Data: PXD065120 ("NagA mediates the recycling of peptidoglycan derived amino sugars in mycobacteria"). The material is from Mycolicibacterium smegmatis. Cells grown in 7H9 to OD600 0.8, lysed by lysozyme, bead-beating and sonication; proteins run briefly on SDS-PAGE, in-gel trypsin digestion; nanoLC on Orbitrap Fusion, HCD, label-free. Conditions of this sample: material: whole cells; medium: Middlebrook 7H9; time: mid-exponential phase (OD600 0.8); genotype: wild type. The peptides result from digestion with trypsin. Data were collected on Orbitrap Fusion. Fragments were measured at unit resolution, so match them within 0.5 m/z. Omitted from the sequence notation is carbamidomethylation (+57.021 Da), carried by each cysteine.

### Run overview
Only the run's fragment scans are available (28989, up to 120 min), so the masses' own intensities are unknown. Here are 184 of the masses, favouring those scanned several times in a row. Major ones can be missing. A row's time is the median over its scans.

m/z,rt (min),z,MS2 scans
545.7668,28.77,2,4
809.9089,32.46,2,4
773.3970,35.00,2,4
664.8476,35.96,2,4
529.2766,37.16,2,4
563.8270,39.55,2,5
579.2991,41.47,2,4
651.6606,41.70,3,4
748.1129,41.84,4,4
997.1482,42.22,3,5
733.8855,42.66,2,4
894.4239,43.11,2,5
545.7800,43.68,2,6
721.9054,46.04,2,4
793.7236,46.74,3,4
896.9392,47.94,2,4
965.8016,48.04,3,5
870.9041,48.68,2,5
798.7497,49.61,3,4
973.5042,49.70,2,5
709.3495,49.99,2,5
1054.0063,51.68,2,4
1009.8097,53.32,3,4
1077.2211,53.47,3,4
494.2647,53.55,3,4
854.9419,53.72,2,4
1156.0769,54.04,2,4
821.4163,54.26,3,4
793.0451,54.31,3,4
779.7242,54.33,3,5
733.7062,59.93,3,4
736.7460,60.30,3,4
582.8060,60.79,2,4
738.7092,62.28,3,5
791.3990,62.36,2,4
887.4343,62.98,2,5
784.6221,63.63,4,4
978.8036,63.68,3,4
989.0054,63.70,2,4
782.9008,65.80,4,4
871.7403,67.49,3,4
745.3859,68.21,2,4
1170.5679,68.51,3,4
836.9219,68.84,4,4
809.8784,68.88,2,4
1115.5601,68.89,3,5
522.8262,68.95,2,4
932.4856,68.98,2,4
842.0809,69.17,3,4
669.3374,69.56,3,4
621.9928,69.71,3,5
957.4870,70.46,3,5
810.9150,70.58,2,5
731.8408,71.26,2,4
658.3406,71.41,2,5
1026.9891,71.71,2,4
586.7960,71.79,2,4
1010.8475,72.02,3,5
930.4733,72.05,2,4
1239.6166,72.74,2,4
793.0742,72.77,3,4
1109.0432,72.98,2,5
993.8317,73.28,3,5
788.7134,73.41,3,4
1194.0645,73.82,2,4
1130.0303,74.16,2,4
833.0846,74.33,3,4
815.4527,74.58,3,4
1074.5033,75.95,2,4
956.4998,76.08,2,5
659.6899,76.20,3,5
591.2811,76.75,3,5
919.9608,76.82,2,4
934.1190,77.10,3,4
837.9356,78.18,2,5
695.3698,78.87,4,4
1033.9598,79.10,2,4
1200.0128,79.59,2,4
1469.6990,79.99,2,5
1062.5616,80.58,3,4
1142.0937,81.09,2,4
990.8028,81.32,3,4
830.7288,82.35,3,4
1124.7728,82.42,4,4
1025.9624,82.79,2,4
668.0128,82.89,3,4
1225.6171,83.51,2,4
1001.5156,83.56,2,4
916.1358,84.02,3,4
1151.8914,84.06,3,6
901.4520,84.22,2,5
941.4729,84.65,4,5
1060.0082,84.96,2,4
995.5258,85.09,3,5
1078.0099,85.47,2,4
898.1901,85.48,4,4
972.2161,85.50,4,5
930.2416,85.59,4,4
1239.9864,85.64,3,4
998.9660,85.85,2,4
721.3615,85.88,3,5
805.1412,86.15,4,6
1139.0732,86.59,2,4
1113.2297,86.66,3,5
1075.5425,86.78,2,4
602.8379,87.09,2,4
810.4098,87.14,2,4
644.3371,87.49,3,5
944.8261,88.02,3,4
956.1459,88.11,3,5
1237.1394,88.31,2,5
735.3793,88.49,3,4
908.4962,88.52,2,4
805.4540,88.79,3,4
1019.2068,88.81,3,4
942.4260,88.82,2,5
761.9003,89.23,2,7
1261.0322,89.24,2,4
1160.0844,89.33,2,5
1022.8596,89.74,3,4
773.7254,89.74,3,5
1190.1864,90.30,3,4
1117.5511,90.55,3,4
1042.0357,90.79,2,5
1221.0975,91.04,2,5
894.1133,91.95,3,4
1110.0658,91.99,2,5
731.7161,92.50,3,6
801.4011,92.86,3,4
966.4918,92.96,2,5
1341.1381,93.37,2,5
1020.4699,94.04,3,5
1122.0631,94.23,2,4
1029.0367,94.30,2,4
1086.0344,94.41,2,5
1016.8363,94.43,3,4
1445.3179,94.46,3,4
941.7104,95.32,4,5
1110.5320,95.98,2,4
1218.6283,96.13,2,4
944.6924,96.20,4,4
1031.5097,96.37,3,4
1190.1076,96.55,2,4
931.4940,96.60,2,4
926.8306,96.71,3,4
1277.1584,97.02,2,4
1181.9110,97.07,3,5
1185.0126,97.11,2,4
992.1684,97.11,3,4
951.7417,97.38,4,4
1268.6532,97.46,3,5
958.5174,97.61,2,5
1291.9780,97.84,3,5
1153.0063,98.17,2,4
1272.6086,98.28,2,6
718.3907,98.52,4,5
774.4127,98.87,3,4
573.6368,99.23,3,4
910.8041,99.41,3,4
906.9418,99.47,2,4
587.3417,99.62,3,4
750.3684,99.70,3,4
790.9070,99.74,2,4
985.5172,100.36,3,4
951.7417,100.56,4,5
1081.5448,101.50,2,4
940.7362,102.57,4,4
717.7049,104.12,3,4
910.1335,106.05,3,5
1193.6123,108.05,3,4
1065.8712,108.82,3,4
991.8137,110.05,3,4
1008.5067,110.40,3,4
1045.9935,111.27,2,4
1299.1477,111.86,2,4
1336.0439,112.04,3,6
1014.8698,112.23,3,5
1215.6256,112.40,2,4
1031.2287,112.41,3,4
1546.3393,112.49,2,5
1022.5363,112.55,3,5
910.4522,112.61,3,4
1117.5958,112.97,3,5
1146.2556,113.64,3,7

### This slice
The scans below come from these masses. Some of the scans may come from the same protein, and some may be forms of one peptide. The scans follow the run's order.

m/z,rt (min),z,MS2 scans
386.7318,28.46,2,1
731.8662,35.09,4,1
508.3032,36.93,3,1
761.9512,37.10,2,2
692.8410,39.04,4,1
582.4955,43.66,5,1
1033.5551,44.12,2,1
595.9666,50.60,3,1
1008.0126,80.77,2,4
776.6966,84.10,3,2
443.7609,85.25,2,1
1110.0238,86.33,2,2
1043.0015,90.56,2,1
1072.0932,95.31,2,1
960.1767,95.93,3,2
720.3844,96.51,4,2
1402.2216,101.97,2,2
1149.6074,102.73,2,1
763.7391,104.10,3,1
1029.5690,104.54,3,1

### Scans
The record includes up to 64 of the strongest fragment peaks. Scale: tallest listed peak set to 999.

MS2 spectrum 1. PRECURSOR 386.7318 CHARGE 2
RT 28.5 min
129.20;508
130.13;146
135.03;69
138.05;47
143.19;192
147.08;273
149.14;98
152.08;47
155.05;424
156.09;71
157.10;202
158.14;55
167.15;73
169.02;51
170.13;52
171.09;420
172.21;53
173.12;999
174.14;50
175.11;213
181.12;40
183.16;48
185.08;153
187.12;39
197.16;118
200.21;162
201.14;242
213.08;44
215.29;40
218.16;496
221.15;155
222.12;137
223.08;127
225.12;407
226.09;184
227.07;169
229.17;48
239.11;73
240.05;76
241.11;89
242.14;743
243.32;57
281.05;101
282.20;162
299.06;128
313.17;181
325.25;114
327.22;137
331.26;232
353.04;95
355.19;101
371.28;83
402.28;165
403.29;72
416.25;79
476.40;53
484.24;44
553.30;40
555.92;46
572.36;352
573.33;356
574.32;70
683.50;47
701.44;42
Fragment assignments: 147.08 = y1, 218.16 = y2, 331.26 = y3, 402.28 = y4, 572.36 = y6, 701.44 = y7, 201.14 = b2, 371.28 = b4, 129.20 = y1-H2O, 200.21 = y2-H2O, 313.17 = y3-H2O, 683.50 = y7-H2O, 183.16 = b2-H2O, 240.05 = b3-H2O, 173.12 = a2
Shortlist:
- AEGLAIAK (90%)
- EAVAALAK (10%)
More than one sequence is compatible with the scan.
Source protein: Metallophosphoesterase (MSMEI_2584, I7G0F5)

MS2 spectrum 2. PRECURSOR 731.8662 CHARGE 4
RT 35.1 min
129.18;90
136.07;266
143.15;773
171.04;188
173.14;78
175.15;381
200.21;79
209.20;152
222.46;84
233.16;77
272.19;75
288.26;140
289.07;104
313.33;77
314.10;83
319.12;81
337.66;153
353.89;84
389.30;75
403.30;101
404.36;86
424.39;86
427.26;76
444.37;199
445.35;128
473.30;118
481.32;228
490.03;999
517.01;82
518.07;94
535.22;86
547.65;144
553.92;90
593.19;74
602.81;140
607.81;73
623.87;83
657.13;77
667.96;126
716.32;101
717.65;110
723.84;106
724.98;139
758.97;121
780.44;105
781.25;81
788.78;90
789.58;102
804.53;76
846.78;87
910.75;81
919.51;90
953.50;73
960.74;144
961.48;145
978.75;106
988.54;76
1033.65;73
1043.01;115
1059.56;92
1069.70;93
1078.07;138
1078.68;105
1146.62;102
Fragment assignments: 175.15 = y1, 444.37 = y3, 978.75 = y8, 490.03 = y8(2+), 667.96 = y11(2+), 724.98 = y12(2+), 846.78 = y14(2+), 910.75 = y15(2+), 1078.07 = y18(2+), 1146.62 = y19(2+), 171.04 = b2, 313.33 = y2-H2O, 427.26 = y3-NH3, 1033.65 = y17-H2O(2+), 143.15 = a2, 961.48 = y16(2+) or y8-NH3, 136.07 = immonium Y
Shortlist:
- GLM(ox)TTIHAYTQDQNLQDGPHKDLRR (99%)
Source protein: Glyceraldehyde-3-phosphate dehydrogenase (gapA, A0QWW2)

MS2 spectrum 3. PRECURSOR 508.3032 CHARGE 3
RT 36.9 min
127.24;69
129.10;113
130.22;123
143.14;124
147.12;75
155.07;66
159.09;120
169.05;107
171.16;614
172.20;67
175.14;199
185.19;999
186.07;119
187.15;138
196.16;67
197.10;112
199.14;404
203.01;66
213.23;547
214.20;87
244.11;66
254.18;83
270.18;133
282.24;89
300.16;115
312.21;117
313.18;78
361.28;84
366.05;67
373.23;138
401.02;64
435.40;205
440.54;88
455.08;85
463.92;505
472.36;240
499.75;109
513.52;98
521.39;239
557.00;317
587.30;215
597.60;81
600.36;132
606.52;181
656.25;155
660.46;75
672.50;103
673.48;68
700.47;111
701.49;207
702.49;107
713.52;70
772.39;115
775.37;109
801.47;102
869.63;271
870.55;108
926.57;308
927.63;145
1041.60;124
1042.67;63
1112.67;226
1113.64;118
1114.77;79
Fragment assignments: 147.12 = y1, 513.52 = y4, 600.36 = y5, 701.49 = y6, 772.39 = y7, 869.63 = y8, 435.40 = y8(2+), 926.57 = y9, 463.92 = y9(2+), 1041.60 = y10, 521.39 = y10(2+), 1112.67 = y11, 557.00 = y11(2+), 606.52 = y12(2+), 656.25 = y13(2+), 213.23 = b2, 312.21 = b3, 196.16 = b2-NH3, 185.19 = a2, 702.49 = y6+i, 870.55 = y8+i, 927.63 = y9+i, 1042.67 = y10+i, 1113.64 = y11+i
Shortlist:
- LVVVADGPATSRPLK (99%)
Source protein: Anti-sigma factor antagonist (MSMEG_6127, A0R5B0)

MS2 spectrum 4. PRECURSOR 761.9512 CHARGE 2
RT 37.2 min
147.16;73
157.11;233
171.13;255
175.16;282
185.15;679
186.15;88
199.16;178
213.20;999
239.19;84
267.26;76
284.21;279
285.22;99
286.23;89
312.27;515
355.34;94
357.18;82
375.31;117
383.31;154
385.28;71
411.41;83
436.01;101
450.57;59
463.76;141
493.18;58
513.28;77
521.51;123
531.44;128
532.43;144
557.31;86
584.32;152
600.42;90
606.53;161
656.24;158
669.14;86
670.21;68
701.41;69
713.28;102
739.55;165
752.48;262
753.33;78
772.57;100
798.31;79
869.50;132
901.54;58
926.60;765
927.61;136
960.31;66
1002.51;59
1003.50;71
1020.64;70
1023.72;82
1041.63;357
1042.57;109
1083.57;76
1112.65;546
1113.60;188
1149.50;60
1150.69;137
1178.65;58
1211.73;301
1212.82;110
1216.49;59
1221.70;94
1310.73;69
Same neutral mass as scan 3, in a different charge state and at about the same time. The peaks in common include scan 3's y7, y8, y9, y9(2+), y10, y10(2+), y11 and y12(2+).
Fragment assignments: 147.16 = y1, 357.18 = y3, 513.28 = y4, 600.42 = y5, 701.41 = y6, 772.57 = y7, 869.50 = y8, 926.60 = y9, 463.76 = y9(2+), 1041.63 = y10, 521.51 = y10(2+), 1112.65 = y11, 1211.73 = y12, 606.53 = y12(2+), 1310.73 = y13, 213.20 = b2, 312.27 = b3, 411.41 = b4, 185.15 = a2, 284.21 = a3, 383.31 = a4, 927.61 = y9+i, 1042.57 = y10+i, 1113.60 = y11+i, 1212.82 = y12+i
Shortlist:
- LVVVADGPATSRPLK (99%)
Source protein: Anti-sigma factor antagonist (MSMEG_6127, A0R5B0)

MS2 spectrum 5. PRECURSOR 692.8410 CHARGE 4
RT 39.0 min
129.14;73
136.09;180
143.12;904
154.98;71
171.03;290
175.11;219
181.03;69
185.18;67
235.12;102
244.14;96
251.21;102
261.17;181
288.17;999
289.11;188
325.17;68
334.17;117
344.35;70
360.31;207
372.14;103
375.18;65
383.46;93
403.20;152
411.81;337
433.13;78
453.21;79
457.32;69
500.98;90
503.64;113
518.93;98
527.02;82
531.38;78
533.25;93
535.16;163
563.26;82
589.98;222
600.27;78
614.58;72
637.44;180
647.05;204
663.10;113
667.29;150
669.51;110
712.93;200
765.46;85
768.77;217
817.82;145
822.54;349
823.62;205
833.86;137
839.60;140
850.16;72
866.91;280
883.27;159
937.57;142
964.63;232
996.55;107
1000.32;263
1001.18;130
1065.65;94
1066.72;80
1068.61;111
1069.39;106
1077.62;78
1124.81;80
Relative to scan 2, this peptide measures about 156.10 Da lighter. The peaks in common include that scan's b2 and y1. Moved by the same mass, divided by the ion's charge: that scan's y3 to 288.17 (y2 here), y8 to 822.54 (y7 here), y8(2+) to 411.81 (y7(2+) here), y11(2+) to 589.98 (y10(2+) here), y12(2+) to 647.05 (y11(2+) here).
Fragment assignments: 175.11 = y1, 288.17 = y2, 403.20 = y3, 531.38 = y4, 765.46 = y6, 822.54 = y7, 411.81 = y7(2+), 937.57 = y8, 1065.65 = y9, 533.25 = y9(2+), 589.98 = y10(2+), 647.05 = y11(2+), 964.63 = y16(2+), 667.29 = y17(3+), 1068.61 = y18(2+), 712.93 = y18(3+), 817.82 = y21(3+), 866.91 = y22(3+), 171.03 = b2, 143.12 = a2, 136.09 = immonium Y, 823.62 = y7+i, 1066.72 = y9+i
Shortlist:
- GLM(ox)TTIHAYTQDQNLQDGPHKDLR (99%)
Source protein: Glyceraldehyde-3-phosphate dehydrogenase (gapA, A0QWW2)

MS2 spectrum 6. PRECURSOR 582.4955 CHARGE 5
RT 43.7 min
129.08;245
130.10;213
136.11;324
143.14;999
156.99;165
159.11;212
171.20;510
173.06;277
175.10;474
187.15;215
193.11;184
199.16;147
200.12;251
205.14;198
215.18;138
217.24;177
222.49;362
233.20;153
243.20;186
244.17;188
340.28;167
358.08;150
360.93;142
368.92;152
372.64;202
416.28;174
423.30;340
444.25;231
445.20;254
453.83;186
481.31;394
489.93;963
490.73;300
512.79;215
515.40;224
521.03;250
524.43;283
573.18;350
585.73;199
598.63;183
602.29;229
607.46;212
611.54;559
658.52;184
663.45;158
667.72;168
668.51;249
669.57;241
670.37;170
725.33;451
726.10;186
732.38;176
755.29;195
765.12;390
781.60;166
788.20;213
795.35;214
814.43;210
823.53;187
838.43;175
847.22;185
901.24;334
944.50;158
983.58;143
Relative to scan 2, this peptide measures about 15.99 Da lighter. The peaks in common include scan 2's b2, y1, y3, y8(2+) and y12(2+).
Fragment assignments: 175.10 = y1, 444.25 = y3, 489.93 = y8(2+), 611.54 = y10(2+), 725.33 = y12(2+), 607.46 = y15(3+), 765.12 = y19(3+), 171.20 = b2, 143.14 = a2, 136.11 = immonium Y
Shortlist:
- GLMTTIHAYTQDQNLQDGPHKDLRR (90%)
Source protein: Glyceraldehyde-3-phosphate dehydrogenase (gapA, A0QWW2)

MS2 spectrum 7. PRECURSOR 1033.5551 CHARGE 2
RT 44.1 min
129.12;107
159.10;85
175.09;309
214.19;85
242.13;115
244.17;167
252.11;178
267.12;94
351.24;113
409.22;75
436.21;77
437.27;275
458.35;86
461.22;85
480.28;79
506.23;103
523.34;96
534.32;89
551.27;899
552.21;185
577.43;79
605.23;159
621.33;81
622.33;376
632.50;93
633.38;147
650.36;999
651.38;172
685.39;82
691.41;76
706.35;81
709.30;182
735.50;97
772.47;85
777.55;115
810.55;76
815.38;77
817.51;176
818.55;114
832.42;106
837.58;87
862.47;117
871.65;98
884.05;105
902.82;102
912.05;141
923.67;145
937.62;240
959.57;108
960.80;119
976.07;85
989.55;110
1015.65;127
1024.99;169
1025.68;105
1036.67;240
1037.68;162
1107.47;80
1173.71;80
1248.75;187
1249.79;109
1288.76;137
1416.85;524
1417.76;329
Fragment assignments: 244.17 = y2, 458.35 = y4, 937.62 = y8, 1036.67 = y9, 1248.75 = y11, 1416.85 = y13, 815.38 = y15(2+), 884.05 = y16(2+), 437.27 = b4, 551.27 = b5, 650.36 = b6, 912.05 = b17(2+), 129.12 = y1-H2O, 534.32 = b5-NH3, 633.38 = b6-NH3, 409.22 = a4, 523.34 = a5, 622.33 = a6, 552.21 = b5+i, 651.38 = b6+i, 1037.68 = y9+i, 1249.79 = y11+i, 1417.76 = y13+i
Shortlist:
- GLEHNVPAPDVPRPETLPK (99%)
Source protein: Acyl-CoA thioesterase II TesB1 (tesB-1, I7FDM1)

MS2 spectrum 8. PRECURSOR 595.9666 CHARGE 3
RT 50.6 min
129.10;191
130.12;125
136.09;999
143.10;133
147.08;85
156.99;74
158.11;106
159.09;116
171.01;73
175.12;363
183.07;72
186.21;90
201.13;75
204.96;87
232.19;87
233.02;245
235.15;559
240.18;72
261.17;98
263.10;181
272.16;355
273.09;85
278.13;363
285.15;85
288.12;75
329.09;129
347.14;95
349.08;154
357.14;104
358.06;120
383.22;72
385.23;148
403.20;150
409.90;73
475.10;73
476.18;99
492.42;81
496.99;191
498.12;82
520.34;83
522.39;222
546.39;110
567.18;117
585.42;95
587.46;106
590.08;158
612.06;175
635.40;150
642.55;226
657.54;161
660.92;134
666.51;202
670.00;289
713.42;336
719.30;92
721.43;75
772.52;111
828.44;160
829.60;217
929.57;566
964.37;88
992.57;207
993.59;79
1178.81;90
Fragment assignments: 175.12 = y1, 272.16 = y2, 385.23 = y3, 522.39 = y4, 635.40 = y5, 772.52 = y6, 829.60 = y7, 992.57 = y8, 496.99 = y8(2+), 546.39 = y9(2+), 670.00 = y11(2+), 719.30 = y12(2+), 278.13 = b2, 349.08 = b3, 156.99 = y1-H2O, 158.11 = y1-NH3, 660.92 = y11-H2O(2+), 136.09 = immonium Y, 993.59 = y8+i
Shortlist:
- YNAVCSVYGHLHIPR (99%)
Source protein: Metallophosphoesterase (MSMEI_2584, I7G0F5)

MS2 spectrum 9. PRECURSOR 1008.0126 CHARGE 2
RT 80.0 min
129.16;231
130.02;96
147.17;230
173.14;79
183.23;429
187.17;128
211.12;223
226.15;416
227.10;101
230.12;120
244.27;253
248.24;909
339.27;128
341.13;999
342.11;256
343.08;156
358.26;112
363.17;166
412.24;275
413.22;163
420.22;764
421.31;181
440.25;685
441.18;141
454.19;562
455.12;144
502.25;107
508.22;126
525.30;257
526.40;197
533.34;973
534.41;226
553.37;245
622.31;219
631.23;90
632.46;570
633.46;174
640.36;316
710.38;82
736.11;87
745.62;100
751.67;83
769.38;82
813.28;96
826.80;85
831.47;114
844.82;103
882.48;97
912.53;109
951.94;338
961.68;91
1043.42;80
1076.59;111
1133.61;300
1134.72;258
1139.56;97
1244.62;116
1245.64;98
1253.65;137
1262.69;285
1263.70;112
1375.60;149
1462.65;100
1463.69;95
Fragment assignments: 147.17 = y1, 248.24 = y2, 363.17 = y3, 420.22 = y4, 533.34 = y5, 632.46 = y6, 745.62 = y7, 961.68 = y9, 1076.59 = y10, 1133.61 = y11, 1262.69 = y12, 1375.60 = y13, 1462.65 = y14, 951.94 = y18(2+), 211.12 = b2, 339.27 = b3, 454.19 = b4, 553.37 = b5, 640.36 = b6, 882.48 = b8, 129.16 = y1-H2O, 230.12 = y2-H2O, 1244.62 = y12-H2O, 622.31 = b6-H2O, 1253.65 = b12-NH3, 183.23 = a2, 525.30 = a5, 421.31 = y4+i, 455.12 = b4+i, 534.41 = y5+i, 633.46 = y6+i, 1134.72 = y11+i, 1263.70 = y12+i, 1463.69 = y14+i
Shortlist:
- LPQDVSLEGDDTIVIGDTK (99%)
Source protein: Glyceraldehyde-3-phosphate dehydrogenase (gapA, A0QWW2)

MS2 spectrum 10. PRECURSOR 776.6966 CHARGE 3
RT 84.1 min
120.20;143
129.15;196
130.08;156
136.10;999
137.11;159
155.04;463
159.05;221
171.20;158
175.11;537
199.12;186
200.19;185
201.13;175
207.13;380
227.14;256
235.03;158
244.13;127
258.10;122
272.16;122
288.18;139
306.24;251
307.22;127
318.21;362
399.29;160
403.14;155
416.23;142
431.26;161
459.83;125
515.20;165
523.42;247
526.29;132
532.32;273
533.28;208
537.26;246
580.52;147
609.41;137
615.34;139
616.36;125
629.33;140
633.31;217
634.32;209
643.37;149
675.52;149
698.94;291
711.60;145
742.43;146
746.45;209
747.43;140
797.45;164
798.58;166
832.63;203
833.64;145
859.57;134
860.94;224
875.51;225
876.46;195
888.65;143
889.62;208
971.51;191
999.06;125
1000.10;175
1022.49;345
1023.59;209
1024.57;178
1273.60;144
Fragment assignments: 175.11 = y1, 306.24 = y2, 532.32 = y4, 633.31 = y5, 746.45 = y6, 875.51 = y7, 1022.49 = y8, 580.52 = y9(2+), 1273.60 = y11, 832.63 = y14(2+), 999.06 = y17(2+), 235.03 = b2, 288.18 = y2-H2O, 615.34 = y5-H2O, 207.13 = a2, 120.20 = immonium F, 136.10 = immonium Y, 1023.59 = y8+i
Shortlist:
- YAPGYLNEFGGHFEITPEMR (99%)
Source protein: Metallophosphoesterase (MSMEI_2584, I7G0F5)

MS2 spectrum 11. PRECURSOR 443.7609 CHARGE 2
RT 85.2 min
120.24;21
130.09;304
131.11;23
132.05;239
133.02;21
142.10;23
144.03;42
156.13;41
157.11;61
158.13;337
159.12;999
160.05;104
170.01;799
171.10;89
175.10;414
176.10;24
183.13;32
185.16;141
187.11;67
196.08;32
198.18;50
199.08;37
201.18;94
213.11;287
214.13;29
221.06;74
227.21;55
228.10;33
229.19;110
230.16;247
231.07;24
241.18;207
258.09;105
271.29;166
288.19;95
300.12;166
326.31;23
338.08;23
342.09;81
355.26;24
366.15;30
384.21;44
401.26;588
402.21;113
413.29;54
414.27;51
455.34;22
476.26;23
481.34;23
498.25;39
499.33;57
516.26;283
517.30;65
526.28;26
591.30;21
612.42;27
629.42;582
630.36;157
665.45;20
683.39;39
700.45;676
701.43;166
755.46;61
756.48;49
Fragment assignments: 175.10 = y1, 288.19 = y2, 401.26 = y3, 516.26 = y4, 629.42 = y5, 700.45 = y6, 258.09 = b2, 157.11 = y1-H2O, 384.21 = y3-NH3, 498.25 = y4-H2O, 499.33 = y4-NH3, 612.42 = y5-NH3, 683.39 = y6-NH3, 230.16 = a2, 402.21 = y3+i, 517.30 = y4+i, 630.36 = y5+i, 701.43 = y6+i
Shortlist:
- WALDLLR (99%)
Source protein: Metallophosphoesterase (MSMEI_2584, I7G0F5)

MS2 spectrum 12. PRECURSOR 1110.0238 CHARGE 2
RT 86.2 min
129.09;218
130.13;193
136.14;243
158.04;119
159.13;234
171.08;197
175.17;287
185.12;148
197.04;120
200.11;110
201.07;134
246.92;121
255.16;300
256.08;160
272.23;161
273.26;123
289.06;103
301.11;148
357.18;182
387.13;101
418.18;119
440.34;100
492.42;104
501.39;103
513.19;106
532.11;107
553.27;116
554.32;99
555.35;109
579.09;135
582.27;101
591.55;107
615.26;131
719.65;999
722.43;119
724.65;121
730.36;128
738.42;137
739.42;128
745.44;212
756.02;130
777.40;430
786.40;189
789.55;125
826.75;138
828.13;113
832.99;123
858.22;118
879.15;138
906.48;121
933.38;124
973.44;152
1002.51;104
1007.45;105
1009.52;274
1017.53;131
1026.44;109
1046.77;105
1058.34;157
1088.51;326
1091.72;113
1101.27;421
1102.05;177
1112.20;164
Fragment assignments: 272.23 = y2, 492.42 = y4, 591.55 = y5, 777.40 = y7, 906.48 = y8, 719.65 = y12(2+), 158.04 = y1-NH3, 255.16 = y2-NH3, 418.18 = y3-NH3, 1017.53 = y9-H2O, 185.12 = b2-H2O, 1009.52 = a8, 175.17 = y1 or a2, 1101.27 = p-H2O(2+), 136.14 = immonium Y, 159.13 = immonium W
Shortlist:
- TTWYDDVRFEEVSVGYPR (90%)
Source protein: Metallophosphoesterase (MSMEI_2584, I7G0F5)

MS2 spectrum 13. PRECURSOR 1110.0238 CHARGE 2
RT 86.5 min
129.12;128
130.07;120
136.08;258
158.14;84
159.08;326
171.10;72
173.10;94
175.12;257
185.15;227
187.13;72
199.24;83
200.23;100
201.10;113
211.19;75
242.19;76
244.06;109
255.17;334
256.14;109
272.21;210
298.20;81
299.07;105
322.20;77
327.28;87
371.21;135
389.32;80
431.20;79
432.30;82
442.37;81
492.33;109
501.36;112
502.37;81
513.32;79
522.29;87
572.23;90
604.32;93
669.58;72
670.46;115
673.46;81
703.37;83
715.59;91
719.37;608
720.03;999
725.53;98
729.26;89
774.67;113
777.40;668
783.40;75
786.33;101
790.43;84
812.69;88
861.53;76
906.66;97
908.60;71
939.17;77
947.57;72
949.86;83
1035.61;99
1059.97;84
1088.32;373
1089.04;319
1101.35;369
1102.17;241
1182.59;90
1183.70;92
The same precursor as scan 12 and at about the same time. The peaks in common include scan 12's y2, y4, y7, y8 and y12(2+).
Fragment assignments: 272.21 = y2, 492.33 = y4, 777.40 = y7, 906.66 = y8, 1035.61 = y9, 1182.59 = y10, 719.37 = y12(2+), 389.32 = b3, 158.14 = y1-NH3, 255.17 = y2-NH3, 185.15 = b2-H2O, 371.21 = b3-H2O, 175.12 = y1 or a2, 1101.35 = p-H2O(2+), 136.08 = immonium Y, 159.08 = immonium W
Shortlist:
- TTWYDDVRFEEVSVGYPR (99%)
Source protein: Metallophosphoesterase (MSMEI_2584, I7G0F5)

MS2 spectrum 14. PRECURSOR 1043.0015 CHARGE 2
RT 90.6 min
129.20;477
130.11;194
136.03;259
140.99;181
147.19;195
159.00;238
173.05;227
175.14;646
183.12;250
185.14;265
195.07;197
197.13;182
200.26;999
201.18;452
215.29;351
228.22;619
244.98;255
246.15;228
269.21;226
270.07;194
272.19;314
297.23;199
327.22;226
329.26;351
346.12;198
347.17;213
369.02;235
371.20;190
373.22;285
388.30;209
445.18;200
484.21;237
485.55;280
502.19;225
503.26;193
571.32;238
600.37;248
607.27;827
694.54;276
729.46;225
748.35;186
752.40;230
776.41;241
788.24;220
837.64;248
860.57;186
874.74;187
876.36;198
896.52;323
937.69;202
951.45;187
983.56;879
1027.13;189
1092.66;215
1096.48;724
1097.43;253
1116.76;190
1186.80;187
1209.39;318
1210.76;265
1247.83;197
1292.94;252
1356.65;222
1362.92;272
Fragment assignments: 175.14 = y1, 347.17 = y3, 607.27 = y5, 896.52 = y7, 983.56 = y8, 1096.48 = y9, 1209.39 = y10, 1356.65 = y11, 228.22 = b2, 327.22 = b3, 485.55 = b5, 600.37 = b6, 729.46 = b7, 876.36 = b8, 329.26 = y3-H2O, 200.26 = a2, 136.03 = immonium Y, 1097.43 = y9+i
Shortlist:
- NIVGTDEFLLSCEPYATR (99%)
Source protein: Metallophosphoesterase (MSMEI_2584, I7G0F5)

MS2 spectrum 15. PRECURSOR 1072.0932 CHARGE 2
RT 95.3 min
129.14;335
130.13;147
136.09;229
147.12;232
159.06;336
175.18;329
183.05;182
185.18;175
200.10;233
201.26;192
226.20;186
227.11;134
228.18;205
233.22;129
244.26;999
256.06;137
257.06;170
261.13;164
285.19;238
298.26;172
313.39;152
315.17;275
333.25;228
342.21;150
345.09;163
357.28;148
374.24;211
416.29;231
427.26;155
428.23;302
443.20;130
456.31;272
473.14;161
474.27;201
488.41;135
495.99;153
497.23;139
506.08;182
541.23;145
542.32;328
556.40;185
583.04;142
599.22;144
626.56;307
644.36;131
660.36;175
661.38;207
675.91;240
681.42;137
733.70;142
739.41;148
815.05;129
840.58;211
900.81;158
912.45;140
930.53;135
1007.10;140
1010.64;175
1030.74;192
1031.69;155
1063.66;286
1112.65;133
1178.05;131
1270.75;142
Fragment assignments: 147.12 = y1, 244.26 = y2, 315.17 = y3, 416.29 = y4, 660.36 = y6, 256.06 = b2, 428.23 = b4, 541.23 = b5, 840.58 = b8, 1010.64 = b10, 226.20 = y2-H2O, 626.56 = b13-H2O(2+), 129.14 = a1, 228.18 = a2, 285.19 = a3
Shortlist:
- RVGDITVVAVTGTVDMLTAPK (99%)
Source protein: Anti-sigma factor antagonist (MSMEG_6127, A0R5B0)

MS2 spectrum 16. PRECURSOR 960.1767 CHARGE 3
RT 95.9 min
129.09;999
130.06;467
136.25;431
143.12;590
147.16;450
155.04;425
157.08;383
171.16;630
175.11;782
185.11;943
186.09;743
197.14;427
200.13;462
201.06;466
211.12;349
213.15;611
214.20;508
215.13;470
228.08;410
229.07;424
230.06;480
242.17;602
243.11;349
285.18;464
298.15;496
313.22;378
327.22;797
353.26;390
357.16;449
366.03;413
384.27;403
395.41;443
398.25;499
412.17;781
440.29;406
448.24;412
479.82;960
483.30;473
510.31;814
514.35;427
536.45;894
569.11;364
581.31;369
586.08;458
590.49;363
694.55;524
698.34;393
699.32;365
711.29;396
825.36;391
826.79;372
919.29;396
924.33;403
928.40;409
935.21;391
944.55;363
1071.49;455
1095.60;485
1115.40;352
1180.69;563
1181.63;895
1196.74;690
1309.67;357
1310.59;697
Fragment assignments: 147.16 = y1, 510.31 = y4, 581.31 = y5, 694.55 = y6, 1095.60 = y10, 1196.74 = y11, 1309.67 = y12, 201.06 = b2, 479.82 = b9(2+), 1071.49 = b10, 536.45 = b10(2+), 586.08 = b11(2+), 129.09 = y1-H2O, 242.17 = y2-H2O, 230.06 = a3
Shortlist:
- AEGKNTDIEIVAVNDLTDNATLAHLLK (99%)
Source protein: Glyceraldehyde-3-phosphate dehydrogenase (gapA, A0QWW2)

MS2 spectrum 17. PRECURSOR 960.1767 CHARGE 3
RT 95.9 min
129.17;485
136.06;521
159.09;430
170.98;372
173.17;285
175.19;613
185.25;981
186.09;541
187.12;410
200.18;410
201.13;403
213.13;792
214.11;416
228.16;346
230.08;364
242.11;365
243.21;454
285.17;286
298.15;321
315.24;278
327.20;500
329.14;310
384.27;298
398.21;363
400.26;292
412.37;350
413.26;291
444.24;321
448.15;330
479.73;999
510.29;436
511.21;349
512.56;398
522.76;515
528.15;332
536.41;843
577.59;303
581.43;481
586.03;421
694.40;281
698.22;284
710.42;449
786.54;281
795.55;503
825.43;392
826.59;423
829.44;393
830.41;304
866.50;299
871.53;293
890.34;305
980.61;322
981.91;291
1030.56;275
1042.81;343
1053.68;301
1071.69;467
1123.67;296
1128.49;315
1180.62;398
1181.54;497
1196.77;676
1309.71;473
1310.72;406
The same precursor as scan 16 and at about the same time. The peaks in common include scan 16's b10, b10(2+), b11(2+), y4, y5, y6, y11 and y12.
Fragment assignments: 510.29 = y4, 581.43 = y5, 694.40 = y6, 795.55 = y7, 866.50 = y8, 980.61 = y9, 1196.77 = y11, 1309.71 = y12, 829.44 = b8, 479.73 = b9(2+), 1071.69 = b10, 536.41 = b10(2+), 586.03 = b11(2+), 1042.81 = b20(2+), 129.17 = y1-H2O, 698.22 = b7-H2O, 173.17 = a2, 230.08 = a3, 1310.72 = y12+i
Shortlist:
- AEGKNTDIEIVAVNDLTDNATLAHLLK (98%)
Source protein: Glyceraldehyde-3-phosphate dehydrogenase (gapA, A0QWW2)

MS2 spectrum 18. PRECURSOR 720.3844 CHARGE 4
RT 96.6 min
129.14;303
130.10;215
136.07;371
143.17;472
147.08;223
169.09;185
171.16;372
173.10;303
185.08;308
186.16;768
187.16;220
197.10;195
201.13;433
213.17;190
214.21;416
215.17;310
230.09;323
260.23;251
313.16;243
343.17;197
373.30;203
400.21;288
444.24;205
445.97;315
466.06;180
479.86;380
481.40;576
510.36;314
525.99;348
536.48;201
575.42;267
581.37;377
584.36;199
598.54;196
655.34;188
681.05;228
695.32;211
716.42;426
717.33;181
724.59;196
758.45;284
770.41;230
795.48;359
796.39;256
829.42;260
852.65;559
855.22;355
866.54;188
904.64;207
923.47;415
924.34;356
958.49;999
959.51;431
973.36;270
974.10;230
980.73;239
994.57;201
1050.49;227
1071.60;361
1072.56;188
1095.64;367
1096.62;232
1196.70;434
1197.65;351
Same neutral mass as scan 16, in a different charge state. The peaks in common include that scan's b9(2+), b10, b10(2+), y1, y4, y5, y10 and y11.
Fragment assignments: 147.08 = y1, 260.23 = y2, 373.30 = y3, 510.36 = y4, 581.37 = y5, 795.48 = y7, 866.54 = y8, 980.73 = y9, 1095.64 = y10, 1196.70 = y11, 655.34 = y12(2+), 770.41 = y14(2+), 855.22 = y16(2+), 904.64 = y17(2+), 201.13 = b2, 829.42 = b8, 958.49 = b9, 479.86 = b9(2+), 1071.60 = b10, 536.48 = b10(2+), 129.14 = y1-H2O, 584.36 = b6-NH3, 173.10 = a2, 230.09 = a3, 959.51 = b9+i, 1072.56 = b10+i, 1096.62 = y10+i, 1197.65 = y11+i
Shortlist:
- AEGKNTDIEIVAVNDLTDNATLAHLLK (99%)
Source protein: Glyceraldehyde-3-phosphate dehydrogenase (gapA, A0QWW2)

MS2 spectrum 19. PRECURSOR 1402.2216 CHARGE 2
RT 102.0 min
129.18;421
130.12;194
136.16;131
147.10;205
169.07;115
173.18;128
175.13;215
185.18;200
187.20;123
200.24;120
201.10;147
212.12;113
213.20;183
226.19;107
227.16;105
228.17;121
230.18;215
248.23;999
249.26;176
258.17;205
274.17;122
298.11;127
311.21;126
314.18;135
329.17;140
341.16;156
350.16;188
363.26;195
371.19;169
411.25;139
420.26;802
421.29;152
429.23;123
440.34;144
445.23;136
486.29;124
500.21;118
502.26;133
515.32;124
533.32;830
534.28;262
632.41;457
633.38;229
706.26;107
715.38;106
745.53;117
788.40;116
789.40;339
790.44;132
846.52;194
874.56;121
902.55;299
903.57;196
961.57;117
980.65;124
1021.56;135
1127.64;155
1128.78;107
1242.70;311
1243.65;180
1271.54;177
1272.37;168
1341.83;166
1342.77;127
Against scan 9, this peptide measures about 788.42 Da heavier. Recurring here: scan 9's y1, y2, y3, y4, y5, y6, y7 and y9. Moved by the same mass: scan 9's b3 to 1127.64 (b10 here), b4 to 1242.70 (b11 here), b5 to 1341.83 (b12 here).
Fragment assignments: 147.10 = y1, 248.23 = y2, 363.26 = y3, 420.26 = y4, 533.32 = y5, 632.41 = y6, 745.53 = y7, 846.52 = y8, 961.57 = y9, 350.16 = b3, 633.38 = b6, 789.40 = b7, 902.55 = b8, 1127.64 = b10, 1242.70 = b11, 1341.83 = b12, 129.18 = y1-H2O, 230.18 = y2-H2O, 515.32 = y5-H2O, 445.23 = b4-H2O, 874.56 = a8, 421.29 = y4+i, 534.28 = y5+i, 790.44 = b7+i, 903.57 = b8+i, 1128.78 = b10+i, 1243.65 = b11+i, 1342.77 = b12+i
Shortlist:
- FDSILGRLPQDVSLEGDDTIVIGDTK (99%)
Source protein: Glyceraldehyde-3-phosphate dehydrogenase (gapA, A0QWW2)

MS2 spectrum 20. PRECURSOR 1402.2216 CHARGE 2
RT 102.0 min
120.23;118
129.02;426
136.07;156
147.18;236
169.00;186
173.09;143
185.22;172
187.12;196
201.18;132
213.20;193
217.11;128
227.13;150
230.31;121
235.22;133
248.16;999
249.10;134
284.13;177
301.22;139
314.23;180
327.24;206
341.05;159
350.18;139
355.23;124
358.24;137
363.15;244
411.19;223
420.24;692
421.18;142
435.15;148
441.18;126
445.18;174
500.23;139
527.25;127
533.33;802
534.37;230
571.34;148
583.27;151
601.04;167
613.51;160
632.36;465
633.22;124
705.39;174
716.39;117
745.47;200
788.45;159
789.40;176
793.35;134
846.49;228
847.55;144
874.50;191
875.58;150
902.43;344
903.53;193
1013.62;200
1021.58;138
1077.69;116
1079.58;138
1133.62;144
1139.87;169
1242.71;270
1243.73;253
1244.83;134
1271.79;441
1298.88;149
Same precursor as scan 19 and at about the same time. Recurring here: scan 19's y1, y2, y3, y4, y5, y6, y7 and y8.
Fragment assignments: 147.18 = y1, 248.16 = y2, 363.15 = y3, 420.24 = y4, 533.33 = y5, 632.36 = y6, 745.47 = y7, 846.49 = y8, 1133.62 = y11, 350.18 = b3, 789.40 = b7, 902.43 = b8, 1242.71 = b11, 129.02 = y1-H2O, 445.18 = b4-H2O, 435.15 = a4, 874.50 = a8, 421.18 = y4+i, 534.37 = y5+i, 847.55 = y8+i, 903.53 = b8+i, 1243.73 = b11+i
Shortlist:
- FDSILGRLPQDVSLEGDDTIVIGDTK (99%)
Source protein: Glyceraldehyde-3-phosphate dehydrogenase (gapA, A0QWW2)

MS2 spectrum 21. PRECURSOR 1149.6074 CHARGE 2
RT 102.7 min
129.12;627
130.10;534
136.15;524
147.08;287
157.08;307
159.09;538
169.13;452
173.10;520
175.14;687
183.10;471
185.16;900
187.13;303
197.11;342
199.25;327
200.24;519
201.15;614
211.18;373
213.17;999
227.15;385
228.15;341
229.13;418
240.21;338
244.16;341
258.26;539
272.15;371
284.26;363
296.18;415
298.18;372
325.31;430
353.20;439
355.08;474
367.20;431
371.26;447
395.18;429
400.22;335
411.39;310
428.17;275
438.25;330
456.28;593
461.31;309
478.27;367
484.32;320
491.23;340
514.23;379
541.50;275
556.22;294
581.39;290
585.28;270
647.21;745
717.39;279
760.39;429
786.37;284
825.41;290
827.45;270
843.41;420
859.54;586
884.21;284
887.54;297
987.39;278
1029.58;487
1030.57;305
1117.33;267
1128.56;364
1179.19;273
Fragment assignments: 147.08 = y1, 491.23 = y4, 647.21 = y6, 760.39 = y7, 859.54 = y8, 987.39 = y19(2+), 213.17 = b2, 484.32 = b5, 581.39 = b6, 129.12 = y1-H2O, 395.18 = b4-H2O, 185.16 = a2, 298.18 = a3
Shortlist:
- VIISAPATDEDITIVLGVNDDK (90%)
Source protein: Glyceraldehyde-3-phosphate dehydrogenase (gapA, A0QWW2)

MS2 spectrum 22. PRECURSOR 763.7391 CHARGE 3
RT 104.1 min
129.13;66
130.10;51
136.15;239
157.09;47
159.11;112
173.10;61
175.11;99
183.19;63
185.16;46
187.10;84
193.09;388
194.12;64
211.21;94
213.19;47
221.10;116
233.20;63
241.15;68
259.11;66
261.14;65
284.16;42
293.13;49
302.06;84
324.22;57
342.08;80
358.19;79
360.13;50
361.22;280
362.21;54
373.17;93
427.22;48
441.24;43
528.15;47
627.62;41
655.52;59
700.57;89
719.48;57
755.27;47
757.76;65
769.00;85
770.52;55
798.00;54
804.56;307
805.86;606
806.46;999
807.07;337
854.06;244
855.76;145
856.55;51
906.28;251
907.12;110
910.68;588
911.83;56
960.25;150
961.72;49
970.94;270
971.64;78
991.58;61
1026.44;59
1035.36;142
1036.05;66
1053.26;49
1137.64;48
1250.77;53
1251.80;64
Fragment assignments: 175.11 = y1, 361.22 = y2, 302.06 = y4(2+), 700.57 = y5, 627.62 = y10(2+), 806.46 = y13(2+), 855.76 = y14(2+), 906.28 = y15(2+), 970.94 = y16(2+), 1035.36 = y17(2+), 221.10 = b2, 157.09 = y1-H2O, 1137.64 = y9-NH3, 193.09 = a2, 136.15 = immonium Y, 159.11 = immonium W, 362.21 = y2+i
Shortlist:
- GYEETVPLFVNALRPIEWR (99%)
Source protein: Acyl-CoA thioesterase II TesB1 (tesB-1, I7FDM1)

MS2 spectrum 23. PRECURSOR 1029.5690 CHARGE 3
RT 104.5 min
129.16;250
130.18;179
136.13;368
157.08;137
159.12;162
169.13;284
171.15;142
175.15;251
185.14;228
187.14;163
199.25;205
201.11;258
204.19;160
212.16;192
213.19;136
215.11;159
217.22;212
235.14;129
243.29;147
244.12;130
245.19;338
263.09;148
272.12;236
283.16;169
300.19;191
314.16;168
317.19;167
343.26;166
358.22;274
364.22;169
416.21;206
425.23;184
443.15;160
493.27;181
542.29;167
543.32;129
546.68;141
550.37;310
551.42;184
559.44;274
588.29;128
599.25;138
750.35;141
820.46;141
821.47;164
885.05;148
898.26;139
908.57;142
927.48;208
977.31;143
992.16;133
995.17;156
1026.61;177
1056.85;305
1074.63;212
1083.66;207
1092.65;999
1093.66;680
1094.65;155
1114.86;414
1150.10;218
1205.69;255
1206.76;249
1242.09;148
Fragment assignments: 175.15 = y1, 908.57 = y8, 1092.65 = y10, 1205.69 = y11, 1056.85 = y20(2+), 243.29 = b2, 314.16 = b3, 443.15 = b4, 885.05 = b17(2+), 157.08 = y1-H2O, 358.22 = y3-NH3, 1074.63 = y10-H2O, 425.23 = b4-H2O, 588.29 = b5-H2O, 215.11 = a2, 136.13 = immonium Y, 1093.66 = y10+i
Shortlist:
- ELAEYVAAKPPAGVQPFIIPSFTALTTVR (90%)
Source protein: L-erythrulose-1-phosphate isomerase (lerI, A0R756)

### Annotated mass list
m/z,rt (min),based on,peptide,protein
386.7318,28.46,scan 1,AEGLAIAK,Metallophosphoesterase (I7G0F5)
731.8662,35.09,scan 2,GLM(ox)TTIHAYTQDQNLQDGPHKDLRR,gapA
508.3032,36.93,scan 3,LVVVADGPATSRPLK,Anti-sigma factor antagonist (A0R5B0)
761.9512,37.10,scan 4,LVVVADGPATSRPLK,Anti-sigma factor antagonist (A0R5B0)
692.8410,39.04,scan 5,GLM(ox)TTIHAYTQDQNLQDGPHKDLR,gapA
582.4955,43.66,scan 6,GLMTTIHAYTQDQNLQDGPHKDLRR,gapA
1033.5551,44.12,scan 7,GLEHNVPAPDVPRPETLPK,tesB-1
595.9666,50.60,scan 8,YNAVCSVYGHLHIPR,Metallophosphoesterase (I7G0F5)
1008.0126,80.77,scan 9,LPQDVSLEGDDTIVIGDTK,gapA
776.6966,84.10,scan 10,YAPGYLNEFGGHFEITPEMR,Metallophosphoesterase (I7G0F5)
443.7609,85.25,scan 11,WALDLLR,Metallophosphoesterase (I7G0F5)
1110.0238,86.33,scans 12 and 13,TTWYDDVRFEEVSVGYPR,Metallophosphoesterase (I7G0F5)
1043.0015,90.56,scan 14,NIVGTDEFLLSCEPYATR,Metallophosphoesterase (I7G0F5)
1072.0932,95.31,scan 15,RVGDITVVAVTGTVDMLTAPK,Anti-sigma factor antagonist (A0R5B0)
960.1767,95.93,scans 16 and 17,AEGKNTDIEIVAVNDLTDNATLAHLLK,gapA
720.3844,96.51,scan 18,AEGKNTDIEIVAVNDLTDNATLAHLLK,gapA
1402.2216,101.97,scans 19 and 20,FDSILGRLPQDVSLEGDDTIVIGDTK,gapA
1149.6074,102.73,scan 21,VIISAPATDEDITIVLGVNDDK,gapA
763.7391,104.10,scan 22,GYEETVPLFVNALRPIEWR,tesB-1
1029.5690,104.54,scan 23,ELAEYVAAKPPAGVQPFIIPSFTALTTVR,lerI

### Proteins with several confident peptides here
- Scans 1, 8, 10, 11, 12, 13 and 14: 6 peptides of Metallophosphoesterase (MSMEI_2584, I7G0F5). These scans cover residues 58-64, 146-153, 156-173, 234-266 and 286-305 of its 321 residues.
- Scans 2, 5, 6, 9, 16, 17, 18, 19, 20 and 21: 6 peptides of Glyceraldehyde-3-phosphate dehydrogenase (gapA, A0QWW2). These scans cover residues 26-78, 125-146 and 180-204 of its 340 residues.
- Scans 3, 4 and 15: 2 peptides of Anti-sigma factor antagonist (MSMEG_6127, A0R5B0). These scans cover residues 15-35 and 82-96 of its 119 residues.
- Scans 7 and 22: 2 peptides of Acyl-CoA thioesterase II TesB1 (tesB-1, I7FDM1). These scans cover residues 115-133 and 140-158 of its 287 residues.